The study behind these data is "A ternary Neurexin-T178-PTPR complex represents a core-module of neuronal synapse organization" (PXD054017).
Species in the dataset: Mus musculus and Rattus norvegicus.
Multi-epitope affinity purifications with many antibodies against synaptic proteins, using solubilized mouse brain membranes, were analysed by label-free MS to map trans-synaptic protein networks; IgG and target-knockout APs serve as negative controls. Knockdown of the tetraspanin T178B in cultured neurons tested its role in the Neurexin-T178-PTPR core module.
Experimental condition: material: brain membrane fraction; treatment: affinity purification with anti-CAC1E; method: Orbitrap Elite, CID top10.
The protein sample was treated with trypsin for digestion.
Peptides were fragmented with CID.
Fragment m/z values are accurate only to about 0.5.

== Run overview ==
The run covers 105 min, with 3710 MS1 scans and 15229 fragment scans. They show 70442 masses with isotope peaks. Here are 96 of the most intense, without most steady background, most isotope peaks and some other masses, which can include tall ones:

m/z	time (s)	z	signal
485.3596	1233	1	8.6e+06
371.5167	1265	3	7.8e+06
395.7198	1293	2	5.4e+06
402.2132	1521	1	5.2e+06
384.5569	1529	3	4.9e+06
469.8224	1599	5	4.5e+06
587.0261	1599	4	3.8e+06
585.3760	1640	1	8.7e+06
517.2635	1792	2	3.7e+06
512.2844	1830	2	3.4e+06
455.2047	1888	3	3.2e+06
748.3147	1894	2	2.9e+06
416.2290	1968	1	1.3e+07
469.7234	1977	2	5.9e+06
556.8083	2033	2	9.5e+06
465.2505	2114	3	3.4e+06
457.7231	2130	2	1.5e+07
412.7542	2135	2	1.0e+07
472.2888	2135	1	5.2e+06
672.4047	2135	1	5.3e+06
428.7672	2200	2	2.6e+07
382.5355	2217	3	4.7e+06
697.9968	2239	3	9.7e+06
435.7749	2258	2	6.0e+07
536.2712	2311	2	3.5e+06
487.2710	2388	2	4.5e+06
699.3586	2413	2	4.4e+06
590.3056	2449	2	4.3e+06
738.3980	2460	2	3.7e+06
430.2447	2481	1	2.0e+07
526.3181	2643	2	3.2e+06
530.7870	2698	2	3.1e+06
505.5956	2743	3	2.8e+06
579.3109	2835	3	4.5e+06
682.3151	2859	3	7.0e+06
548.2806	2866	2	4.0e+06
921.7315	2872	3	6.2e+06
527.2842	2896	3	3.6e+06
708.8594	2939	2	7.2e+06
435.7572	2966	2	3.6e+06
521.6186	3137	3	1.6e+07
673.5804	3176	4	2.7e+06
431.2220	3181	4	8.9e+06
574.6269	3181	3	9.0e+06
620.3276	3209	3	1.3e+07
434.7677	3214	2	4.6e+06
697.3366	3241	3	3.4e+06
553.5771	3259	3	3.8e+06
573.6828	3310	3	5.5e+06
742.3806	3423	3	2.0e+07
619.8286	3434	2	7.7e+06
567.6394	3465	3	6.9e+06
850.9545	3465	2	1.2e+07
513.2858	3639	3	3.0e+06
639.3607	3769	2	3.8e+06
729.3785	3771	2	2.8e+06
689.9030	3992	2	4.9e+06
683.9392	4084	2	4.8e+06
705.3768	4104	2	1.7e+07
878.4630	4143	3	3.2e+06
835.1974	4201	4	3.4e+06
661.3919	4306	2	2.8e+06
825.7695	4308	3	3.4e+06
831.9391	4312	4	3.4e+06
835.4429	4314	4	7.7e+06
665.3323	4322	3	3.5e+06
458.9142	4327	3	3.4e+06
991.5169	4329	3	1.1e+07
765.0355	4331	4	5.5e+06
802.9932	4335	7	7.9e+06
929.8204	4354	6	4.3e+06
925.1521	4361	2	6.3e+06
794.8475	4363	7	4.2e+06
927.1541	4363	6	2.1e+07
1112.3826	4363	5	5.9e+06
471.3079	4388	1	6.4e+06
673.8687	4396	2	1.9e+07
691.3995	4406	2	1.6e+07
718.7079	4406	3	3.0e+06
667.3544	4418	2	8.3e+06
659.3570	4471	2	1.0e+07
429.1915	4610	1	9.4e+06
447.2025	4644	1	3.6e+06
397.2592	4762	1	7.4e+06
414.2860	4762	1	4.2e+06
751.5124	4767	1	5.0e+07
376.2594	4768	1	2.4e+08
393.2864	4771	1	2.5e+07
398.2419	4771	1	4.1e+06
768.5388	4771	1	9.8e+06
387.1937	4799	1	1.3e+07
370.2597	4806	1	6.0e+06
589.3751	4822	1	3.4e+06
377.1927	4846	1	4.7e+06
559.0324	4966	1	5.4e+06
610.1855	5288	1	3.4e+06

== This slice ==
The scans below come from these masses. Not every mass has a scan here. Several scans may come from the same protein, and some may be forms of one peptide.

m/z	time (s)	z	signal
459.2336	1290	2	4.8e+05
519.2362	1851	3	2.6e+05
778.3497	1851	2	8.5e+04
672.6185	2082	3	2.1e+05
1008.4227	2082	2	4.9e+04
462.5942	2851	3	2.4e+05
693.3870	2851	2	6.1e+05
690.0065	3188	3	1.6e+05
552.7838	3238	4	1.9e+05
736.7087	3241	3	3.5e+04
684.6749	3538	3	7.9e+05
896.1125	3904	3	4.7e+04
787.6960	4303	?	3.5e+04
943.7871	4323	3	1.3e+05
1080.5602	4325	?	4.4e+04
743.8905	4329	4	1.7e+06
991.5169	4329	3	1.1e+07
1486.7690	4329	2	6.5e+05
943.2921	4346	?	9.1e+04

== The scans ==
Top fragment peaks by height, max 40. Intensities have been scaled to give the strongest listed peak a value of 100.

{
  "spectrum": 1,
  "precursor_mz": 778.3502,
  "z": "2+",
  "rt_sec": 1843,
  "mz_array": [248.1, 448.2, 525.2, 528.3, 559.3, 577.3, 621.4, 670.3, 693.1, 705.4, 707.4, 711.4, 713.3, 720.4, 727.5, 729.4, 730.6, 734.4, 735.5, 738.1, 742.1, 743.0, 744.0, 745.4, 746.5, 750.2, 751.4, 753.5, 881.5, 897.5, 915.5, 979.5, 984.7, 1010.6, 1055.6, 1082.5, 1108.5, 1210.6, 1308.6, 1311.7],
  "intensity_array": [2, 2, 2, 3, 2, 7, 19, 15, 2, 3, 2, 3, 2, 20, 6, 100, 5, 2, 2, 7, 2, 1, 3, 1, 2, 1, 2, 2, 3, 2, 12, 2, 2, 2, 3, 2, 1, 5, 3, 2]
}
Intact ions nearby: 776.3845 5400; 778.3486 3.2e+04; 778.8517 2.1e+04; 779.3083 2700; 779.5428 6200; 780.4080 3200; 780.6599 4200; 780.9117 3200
Fragment ions: 729.4 (precursor-H3PO4++) | 621.4 (y12-H3PO4++) | 670.3 (y12++) | 915.5 (y8+) | 738.1 (b7+) | 577.3 (y5+) | 1210.6 (b12-H3PO4+) | 1308.6 (b12+) | 705.4 (y6+) | 528.3 (y10-H3PO4++) | 881.5 (b9-H3PO4+) | 1055.6 (y10-H3PO4+) | 1082.5 (y9+) | 248.1 (y2+) | 448.2 (y4+) | 753.5 (b8-H3PO4+) | 897.5 (y8-H2O+) | 559.3 (y5-H2O+) | 984.7 (y9-H3PO4+) | 1311.7 (b13-H3PO4+) | 979.5 (b9+) | 1010.6 (b10-H3PO4+) | 1108.5 (b10+)
Match: TDGEAS(ph)PLKEAETK
Confidence: confident, 98%
Protein: Voltage-dependent R-type calcium channel subunit alpha-1E (Cacna1e, Q61290, Mus musculus)

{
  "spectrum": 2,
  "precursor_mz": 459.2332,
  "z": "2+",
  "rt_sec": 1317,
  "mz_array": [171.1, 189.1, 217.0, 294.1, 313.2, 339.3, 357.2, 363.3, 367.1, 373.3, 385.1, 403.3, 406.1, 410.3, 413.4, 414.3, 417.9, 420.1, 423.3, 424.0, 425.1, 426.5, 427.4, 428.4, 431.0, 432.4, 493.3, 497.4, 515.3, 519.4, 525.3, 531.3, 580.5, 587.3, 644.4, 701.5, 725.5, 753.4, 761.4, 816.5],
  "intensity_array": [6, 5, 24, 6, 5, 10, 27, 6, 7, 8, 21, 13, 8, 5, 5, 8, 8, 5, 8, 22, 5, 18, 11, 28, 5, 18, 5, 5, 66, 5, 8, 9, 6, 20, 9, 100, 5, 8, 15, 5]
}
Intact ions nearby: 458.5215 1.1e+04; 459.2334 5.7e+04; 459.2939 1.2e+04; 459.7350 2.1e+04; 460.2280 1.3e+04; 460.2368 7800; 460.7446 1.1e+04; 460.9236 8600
Fragment ions: 701.5 (y7+) | 515.3 (y5+) | 357.2 (y3+) | 217.0 (b2+) | 385.1 (b4-H2O+) | 403.3 (b4+) | 339.3 (y3-H2O+) | 644.4 (y6+) | 753.4 (b8-H2O+) | 189.1 (a2+) | 816.5 (y8+) | 497.4 (y5-H2O+)
Match: TDGEASPLK
Confidence: confident, 99%
Protein: Voltage-dependent R-type calcium channel subunit alpha-1E (Cacna1e, Q61290, Mus musculus)

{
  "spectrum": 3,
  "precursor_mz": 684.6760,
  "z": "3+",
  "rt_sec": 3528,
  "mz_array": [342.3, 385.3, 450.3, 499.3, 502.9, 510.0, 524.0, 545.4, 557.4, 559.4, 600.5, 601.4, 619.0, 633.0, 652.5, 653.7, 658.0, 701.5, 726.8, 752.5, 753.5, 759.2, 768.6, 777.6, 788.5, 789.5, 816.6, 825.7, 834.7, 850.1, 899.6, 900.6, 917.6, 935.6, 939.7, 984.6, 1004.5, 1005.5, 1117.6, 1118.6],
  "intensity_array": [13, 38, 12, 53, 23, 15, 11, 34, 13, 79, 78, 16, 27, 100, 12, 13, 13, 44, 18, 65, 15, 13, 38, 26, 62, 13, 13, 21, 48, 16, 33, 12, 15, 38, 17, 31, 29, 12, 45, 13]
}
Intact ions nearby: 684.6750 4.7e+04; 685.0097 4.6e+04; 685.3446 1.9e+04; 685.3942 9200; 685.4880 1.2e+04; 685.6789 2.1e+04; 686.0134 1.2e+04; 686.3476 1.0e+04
Fragment ions: 633.0 (b11++) | 559.4 (b10++) | 600.5 (y5+) | 788.5 (y7+) | 499.3 (y4+) | 834.7 (b15++) | 1117.6 (b10+) | 701.5 (y6+) | 935.6 (y8+) | 385.3 (y3+) | 768.6 (b14-H2O++) | 1004.5 (b9+) | 777.6 (b14++) | 502.9 (b9++) | 726.8 (b13++) | 939.7 (b17++) | 601.4 (y5+ isotope) | 1118.6 (b10+ isotope) | 759.2 (y13++) | 789.5 (y7+ isotope) | 1005.5 (b9+ isotope)
Match: AMVPHSSM(ox)FIFSTTNPIR
Confidence: leaning, 65%
Next best: AM(ox)VPHSSMFIFSTTNPIR, doubtful, 30%
The fragments leave the site open.
Protein: Voltage-dependent R-type calcium channel subunit alpha-1E (Cacna1e, Q61290, Mus musculus)

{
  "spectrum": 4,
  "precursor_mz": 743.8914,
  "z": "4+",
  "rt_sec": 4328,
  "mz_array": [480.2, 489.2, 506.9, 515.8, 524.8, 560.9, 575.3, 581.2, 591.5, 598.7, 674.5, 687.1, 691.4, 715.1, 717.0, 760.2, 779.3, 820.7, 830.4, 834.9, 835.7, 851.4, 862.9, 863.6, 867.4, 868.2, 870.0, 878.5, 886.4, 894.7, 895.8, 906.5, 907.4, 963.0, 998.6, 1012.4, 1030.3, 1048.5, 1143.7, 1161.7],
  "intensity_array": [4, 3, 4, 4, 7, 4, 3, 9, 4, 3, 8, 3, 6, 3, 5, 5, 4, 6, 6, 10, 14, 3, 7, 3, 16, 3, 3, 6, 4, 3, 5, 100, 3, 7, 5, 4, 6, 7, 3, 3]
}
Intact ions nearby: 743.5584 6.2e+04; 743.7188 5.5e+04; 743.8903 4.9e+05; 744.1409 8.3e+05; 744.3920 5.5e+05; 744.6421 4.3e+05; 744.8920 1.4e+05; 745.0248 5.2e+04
Fragment ions: 906.5 (y17++) | 581.2 (b12++) | 674.5 (y6+) | 878.5 (b9+) | 998.6 (y19++) | 591.5 (b6+) | 1161.7 (b12+) | 1143.7 (b12-H2O+) | 575.3 (y5+)
Match: ATTESTSVTVAIPDVDPLVDSTVVNISNK
Confidence: fairly confident, 90%
Protein: Voltage-dependent R-type calcium channel subunit alpha-1E (Cacna1e, Q61290, Mus musculus)

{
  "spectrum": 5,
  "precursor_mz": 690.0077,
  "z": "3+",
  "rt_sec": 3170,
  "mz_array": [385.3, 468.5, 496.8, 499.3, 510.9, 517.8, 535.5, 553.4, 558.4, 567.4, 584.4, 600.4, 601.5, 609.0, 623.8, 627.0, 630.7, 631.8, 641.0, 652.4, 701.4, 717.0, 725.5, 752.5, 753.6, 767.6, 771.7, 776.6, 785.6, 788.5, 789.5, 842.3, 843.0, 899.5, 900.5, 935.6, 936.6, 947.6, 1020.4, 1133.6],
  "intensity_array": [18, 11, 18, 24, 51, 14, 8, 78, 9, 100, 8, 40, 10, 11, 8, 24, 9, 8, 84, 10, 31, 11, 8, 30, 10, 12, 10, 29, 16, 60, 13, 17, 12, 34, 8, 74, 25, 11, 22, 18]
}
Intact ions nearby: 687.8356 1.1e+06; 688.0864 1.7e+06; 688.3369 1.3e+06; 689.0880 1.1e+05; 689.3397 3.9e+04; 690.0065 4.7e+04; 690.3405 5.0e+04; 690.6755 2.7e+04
Fragment ions: 567.4 (b10++) | 641.0 (b11++) | 935.6 (y8+) | 788.5 (y7+) | 510.9 (b9++) | 600.4 (y5+) | 701.4 (y6+) | 776.6 (b14-H2O++) | 936.6 (y8+ isotope) | 499.3 (y4+) | 1020.4 (b9+) | 1133.6 (b10+) | 385.3 (y3+) | 842.3 (b15++) | 785.6 (b14++) | 789.5 (y7+ isotope) | 947.6 (b17++) | 468.5 (y8++) | 601.5 (y5+ isotope) | 558.4 (b10-H2O++) | 584.4 (y15+++)
Match: AM(ox)VPHSSM(ox)FIFSTTNPIR
Confidence: fairly confident, 90%
Protein: Voltage-dependent R-type calcium channel subunit alpha-1E (Cacna1e, Q61290, Mus musculus)

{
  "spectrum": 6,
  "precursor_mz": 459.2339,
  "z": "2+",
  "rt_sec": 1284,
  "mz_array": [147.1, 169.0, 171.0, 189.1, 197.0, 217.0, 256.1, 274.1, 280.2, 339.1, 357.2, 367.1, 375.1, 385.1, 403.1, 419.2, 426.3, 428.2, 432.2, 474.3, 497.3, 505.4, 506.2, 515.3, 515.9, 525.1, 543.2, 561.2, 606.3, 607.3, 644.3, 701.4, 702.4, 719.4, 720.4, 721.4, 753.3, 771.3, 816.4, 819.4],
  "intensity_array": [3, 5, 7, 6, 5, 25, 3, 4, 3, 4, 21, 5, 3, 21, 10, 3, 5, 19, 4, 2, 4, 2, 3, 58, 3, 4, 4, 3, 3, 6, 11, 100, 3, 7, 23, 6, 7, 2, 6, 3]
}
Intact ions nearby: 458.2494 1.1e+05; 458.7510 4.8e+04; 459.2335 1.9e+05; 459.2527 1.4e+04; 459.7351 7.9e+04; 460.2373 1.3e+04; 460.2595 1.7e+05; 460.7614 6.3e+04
Same precursor as scan 2. Recurring here: scan 2's b2+, b4+, y3+, y5+, y6+, y7+ and y8+.
Fragment ions: 701.4 (y7+) | 515.3 (y5+) | 217.0 (b2+) | 357.2 (y3+) | 385.1 (b4-H2O+) | 644.3 (y6+) | 403.1 (b4+) | 753.3 (b8-H2O+) | 816.4 (y8+) | 189.1 (a2+) | 426.3 (y4-H2O+) | 339.1 (y3-H2O+) | 497.3 (y5-H2O+) | 543.2 (b6-H2O+) | 274.1 (b3+) | 375.1 (a4+) | 147.1 (y1+) | 256.1 (b3-H2O+) | 702.4 (y7+ isotope) | 561.2 (b6+) | 474.3 (b5+) | 771.3 (b8+)
Match: TDGEASPLK
Confidence: confident, 99%
Protein: Voltage-dependent R-type calcium channel subunit alpha-1E (Cacna1e, Q61290, Mus musculus)

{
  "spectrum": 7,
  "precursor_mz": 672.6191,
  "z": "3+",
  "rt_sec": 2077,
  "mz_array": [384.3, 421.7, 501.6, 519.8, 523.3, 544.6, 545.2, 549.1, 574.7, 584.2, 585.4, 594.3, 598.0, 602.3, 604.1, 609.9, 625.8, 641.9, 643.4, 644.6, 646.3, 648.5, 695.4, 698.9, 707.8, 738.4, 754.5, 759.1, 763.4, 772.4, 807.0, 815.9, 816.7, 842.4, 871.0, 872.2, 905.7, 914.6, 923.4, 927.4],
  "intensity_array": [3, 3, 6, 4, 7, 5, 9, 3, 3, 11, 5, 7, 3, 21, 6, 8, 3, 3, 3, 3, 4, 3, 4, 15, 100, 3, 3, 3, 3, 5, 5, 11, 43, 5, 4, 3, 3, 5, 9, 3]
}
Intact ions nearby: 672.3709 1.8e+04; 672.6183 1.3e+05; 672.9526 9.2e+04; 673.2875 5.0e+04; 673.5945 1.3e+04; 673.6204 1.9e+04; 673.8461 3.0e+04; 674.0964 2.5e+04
Fragment ions: 707.8 (y12++) | 602.3 (b6+) | 698.9 (y12-H2O++) | 584.2 (b6-H2O+) | 815.9 (y14++) | 545.2 (y9++) | 923.4 (y16++) | 594.3 (y5+) | 523.3 (y4+) | 772.4 (y13++) | 842.4 (y7+) | 585.4 (b6-H2O+ isotope) | 695.4 (y6+) | 927.4 (b9+)
Match: GISQSEPDLSC(cam)M(ox)TANM(ox)DK
Confidence: confident, 99%
Protein: Voltage-dependent R-type calcium channel subunit alpha-1E (Cacna1e, Q61290, Mus musculus)

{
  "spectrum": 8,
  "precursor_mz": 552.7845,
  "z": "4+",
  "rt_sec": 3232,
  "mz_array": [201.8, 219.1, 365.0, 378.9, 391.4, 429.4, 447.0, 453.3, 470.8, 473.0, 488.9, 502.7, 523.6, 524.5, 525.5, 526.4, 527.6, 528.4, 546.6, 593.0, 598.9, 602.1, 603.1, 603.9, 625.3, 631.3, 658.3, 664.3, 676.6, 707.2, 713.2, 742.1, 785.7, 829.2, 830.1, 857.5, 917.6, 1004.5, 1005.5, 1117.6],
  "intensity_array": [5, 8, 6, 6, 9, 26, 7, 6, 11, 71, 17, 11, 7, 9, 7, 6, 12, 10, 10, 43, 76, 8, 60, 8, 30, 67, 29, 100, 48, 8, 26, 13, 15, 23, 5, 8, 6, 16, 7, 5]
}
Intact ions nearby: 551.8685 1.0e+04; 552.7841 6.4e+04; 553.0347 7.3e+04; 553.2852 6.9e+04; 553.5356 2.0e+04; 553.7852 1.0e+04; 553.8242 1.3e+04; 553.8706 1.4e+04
Fragment ions: 664.3 (y17+++) | 598.9 (y15+++) | 473.0 (y8++) | 631.3 (y16+++) | 603.1 (y10++) | 676.6 (y11++ or b12++) | 429.4 (b8++ or y7++) | 713.2 (y18+++) | 829.2 (y14++) | 1004.5 (b9+) | 785.7 (y13++) | 742.1 (y12++) | 502.7 (b9++) | 546.6 (y9++) | 857.5 (y7+ or b8+) | 219.1 (b2+) | 1005.5 (b9+ isotope) | 365.0 (y9+++) | 378.9 (y6++) | 1117.6 (b10+)
Match: AM(ox)VPHSSMFIFSTTNPIRR
Confidence: confident, 99%
Protein: Voltage-dependent R-type calcium channel subunit alpha-1E (Cacna1e, Q61290, Mus musculus)

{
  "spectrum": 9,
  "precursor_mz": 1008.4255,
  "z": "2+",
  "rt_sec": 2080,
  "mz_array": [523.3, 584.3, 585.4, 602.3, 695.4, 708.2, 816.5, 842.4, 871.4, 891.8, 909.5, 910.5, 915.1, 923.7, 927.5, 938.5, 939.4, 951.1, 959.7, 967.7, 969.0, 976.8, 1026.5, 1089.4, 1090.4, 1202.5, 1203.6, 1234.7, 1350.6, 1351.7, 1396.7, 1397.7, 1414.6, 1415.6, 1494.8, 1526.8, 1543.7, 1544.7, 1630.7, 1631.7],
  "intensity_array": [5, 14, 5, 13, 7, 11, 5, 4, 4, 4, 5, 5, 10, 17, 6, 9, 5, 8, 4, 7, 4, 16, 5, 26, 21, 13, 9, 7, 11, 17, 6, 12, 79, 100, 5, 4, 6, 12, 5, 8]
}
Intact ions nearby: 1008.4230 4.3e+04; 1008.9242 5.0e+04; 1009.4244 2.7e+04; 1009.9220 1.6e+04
The same neutral mass as scan 7, at another charge and at about the same time. Shared peaks include that scan's b6+, b9+, y4+, y6+, y7+, y12++ and y16++.
Fragment ions: 1414.6 (y12+) | 1089.4 (y9+) | 1090.4 (y9+ isotope) | 923.7 (y16++) | 584.3 (b6-H2O+) | 602.3 (b6+) | 1202.5 (y10+) | 1397.7 (y12-NH3+) | 708.2 (y12++) | 1203.6 (y10+ isotope) | 695.4 (y6+) | 927.5 (b9+) | 1396.7 (y12-H2O+) | 1543.7 (y13+) | 1630.7 (y14+) | 910.5 (b9-NH3+) | 523.3 (y4+) | 909.5 (b9-H2O+) | 842.4 (y7+)
Match: GISQSEPDLSC(cam)M(ox)TANM(ox)DK
Confidence: confident, 99%
Protein: Voltage-dependent R-type calcium channel subunit alpha-1E (Cacna1e, Q61290, Mus musculus)

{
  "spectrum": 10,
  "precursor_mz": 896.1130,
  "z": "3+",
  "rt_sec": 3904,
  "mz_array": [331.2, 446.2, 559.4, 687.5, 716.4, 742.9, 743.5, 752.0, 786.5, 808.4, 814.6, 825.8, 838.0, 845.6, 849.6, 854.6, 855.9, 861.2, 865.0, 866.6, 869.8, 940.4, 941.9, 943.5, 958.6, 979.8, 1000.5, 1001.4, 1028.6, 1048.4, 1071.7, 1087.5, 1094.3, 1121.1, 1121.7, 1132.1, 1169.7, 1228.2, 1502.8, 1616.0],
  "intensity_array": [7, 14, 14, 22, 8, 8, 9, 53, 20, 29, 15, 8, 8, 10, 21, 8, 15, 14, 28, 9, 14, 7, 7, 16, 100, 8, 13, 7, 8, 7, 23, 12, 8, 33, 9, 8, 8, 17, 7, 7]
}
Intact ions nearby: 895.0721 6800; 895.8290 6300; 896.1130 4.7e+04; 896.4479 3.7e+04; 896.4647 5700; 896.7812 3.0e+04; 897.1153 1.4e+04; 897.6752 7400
Fragment ions: 958.6 (y9+) | 752.0 (b15++) | 1121.1 (b22++) | 808.4 (b16++) | 865.0 (b17++) | 1071.7 (y10+) | 687.5 (y6+) | 786.5 (y7+) | 1228.2 (b24++) | 943.5 (b9+) | 814.6 (b8+) | 446.2 (y4+) | 559.4 (y5+) | 1000.5 (b10+) | 1087.5 (b11+) | 743.5 (b7+) | 716.4 (b14++) | 1169.7 (b23-H2O++) | 742.9 (b15-H2O++) | 940.4 (y9-H2O+) | 331.2 (y3+) | 1616.0 (b16+) | 1502.8 (b15+) | 1001.4 (b10+ isotope)
Match: AALTEQEAEGSSEQALLGDVQLDVGR
Confidence: confident, 99%
Protein: Voltage-dependent R-type calcium channel subunit alpha-1E (Cacna1e, Q61290, Mus musculus)

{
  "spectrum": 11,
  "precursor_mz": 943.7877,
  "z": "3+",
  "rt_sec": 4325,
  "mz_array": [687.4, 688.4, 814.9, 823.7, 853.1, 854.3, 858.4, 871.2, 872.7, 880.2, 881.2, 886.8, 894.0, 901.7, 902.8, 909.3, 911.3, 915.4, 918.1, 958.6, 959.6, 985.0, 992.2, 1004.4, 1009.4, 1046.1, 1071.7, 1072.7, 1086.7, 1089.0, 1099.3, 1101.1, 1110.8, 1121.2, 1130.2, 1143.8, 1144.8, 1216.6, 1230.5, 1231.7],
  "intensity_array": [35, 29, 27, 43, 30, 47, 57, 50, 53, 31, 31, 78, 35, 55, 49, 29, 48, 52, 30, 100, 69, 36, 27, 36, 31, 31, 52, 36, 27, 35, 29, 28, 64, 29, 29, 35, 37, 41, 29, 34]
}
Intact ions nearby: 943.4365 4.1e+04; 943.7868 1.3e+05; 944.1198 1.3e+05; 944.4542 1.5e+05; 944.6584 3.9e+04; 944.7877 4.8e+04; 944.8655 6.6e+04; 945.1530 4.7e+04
Fragment ions: 958.6 (y9+) | 959.6 (y9+ isotope) | 901.7 (y8+) | 872.7 (y17++) | 1071.7 (y10+) | 823.7 (b16++) | 1072.7 (y10+ isotope) | 1143.8 (b11+) | 687.4 (y6+) | 880.2 (b17++) | 1230.5 (b12+) | 1101.1 (y21++) | 1086.7 (b10+)
Match: (fo)-DAALTEQEAEGSSEQALLGDVQLDVGR
Confidence: doubtful, 25%
Protein: Voltage-dependent R-type calcium channel subunit alpha-1E (Cacna1e, Q61290, Mus musculus), if the peptide is right

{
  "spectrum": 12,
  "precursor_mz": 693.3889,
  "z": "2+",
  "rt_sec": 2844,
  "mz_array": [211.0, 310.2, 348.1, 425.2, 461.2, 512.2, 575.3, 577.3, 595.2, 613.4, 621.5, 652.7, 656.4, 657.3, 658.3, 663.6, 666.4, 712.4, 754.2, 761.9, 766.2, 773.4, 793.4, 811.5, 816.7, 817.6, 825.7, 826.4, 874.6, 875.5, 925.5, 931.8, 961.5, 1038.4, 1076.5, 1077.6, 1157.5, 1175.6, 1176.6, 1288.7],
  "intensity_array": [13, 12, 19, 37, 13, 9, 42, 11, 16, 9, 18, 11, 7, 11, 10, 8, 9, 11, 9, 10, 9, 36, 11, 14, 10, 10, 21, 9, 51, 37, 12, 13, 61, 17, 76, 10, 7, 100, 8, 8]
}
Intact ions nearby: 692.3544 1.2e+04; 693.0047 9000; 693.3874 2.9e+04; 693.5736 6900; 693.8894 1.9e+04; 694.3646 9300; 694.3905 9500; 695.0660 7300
Fragment ions: 1175.6 (y11+) | 1076.5 (y10+) | 961.5 (y9+) | 874.6 (y8+) | 575.3 (y5+) | 425.2 (b4+) | 773.4 (y7+) | 348.1 (y3+) | 1038.4 (b10+) | 595.2 (b6-H2O+) | 811.5 (b8+) | 211.0 (b2+) | 461.2 (y4+) | 925.5 (b9+) | 310.2 (b3+) | 793.4 (b8-H2O+) | 657.3 (y6-NH3+) | 712.4 (b7+) | 1077.6 (y10+ isotope) | 512.2 (b5+) | 613.4 (b6+) | 1288.7 (y12+) | 1176.6 (y11+ isotope) | 1157.5 (y11-H2O+) | 656.4 (y6-H2O+)
Match: PLVDSTVVNISNK
Confidence: confident, 99%
Protein: Voltage-dependent R-type calcium channel subunit alpha-1E (Cacna1e, Q61290, Mus musculus)

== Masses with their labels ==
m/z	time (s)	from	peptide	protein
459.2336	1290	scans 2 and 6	TDGEASPLK	Cacna1e
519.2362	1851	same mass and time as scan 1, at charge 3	TDGEAS(ph)PLKEAETK	Cacna1e
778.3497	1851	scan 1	TDGEAS(ph)PLKEAETK	Cacna1e
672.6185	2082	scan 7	GISQSEPDLSC(cam)M(ox)TANM(ox)DK	Cacna1e
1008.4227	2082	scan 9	GISQSEPDLSC(cam)M(ox)TANM(ox)DK	Cacna1e
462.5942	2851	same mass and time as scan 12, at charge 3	PLVDSTVVNISNK	Cacna1e
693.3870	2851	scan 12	PLVDSTVVNISNK	Cacna1e
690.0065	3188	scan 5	AM(ox)VPHSSM(ox)FIFSTTNPIR	Cacna1e
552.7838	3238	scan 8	AM(ox)VPHSSMFIFSTTNPIRR	Cacna1e
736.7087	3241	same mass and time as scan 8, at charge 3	AM(ox)VPHSSMFIFSTTNPIRR	Cacna1e
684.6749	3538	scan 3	AMVPHSSM(ox)FIFSTTNPIR (site uncertain)	Cacna1e
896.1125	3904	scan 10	AALTEQEAEGSSEQALLGDVQLDVGR	Cacna1e
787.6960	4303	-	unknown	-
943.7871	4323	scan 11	(fo)-DAALTEQEAEGSSEQALLGDVQLDVGR (only a guess)	Cacna1e, if the peptide is right
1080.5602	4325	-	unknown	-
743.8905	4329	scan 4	ATTESTSVTVAIPDVDPLVDSTVVNISNK	Cacna1e
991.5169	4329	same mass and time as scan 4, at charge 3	ATTESTSVTVAIPDVDPLVDSTVVNISNK	Cacna1e
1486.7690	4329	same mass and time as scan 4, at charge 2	ATTESTSVTVAIPDVDPLVDSTVVNISNK	Cacna1e
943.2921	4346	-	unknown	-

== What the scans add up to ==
- Scans 1, 2, 3, 4, 5, 6, 7, 8, 9, 10 and 12: 8 peptides of Voltage-dependent R-type calcium channel subunit alpha-1E (Cacna1e, Q61290, Mus musculus). These scans cover residues 1021-1107 and 1129-1147 of its 2272 residues. Scan 11 may belong here too.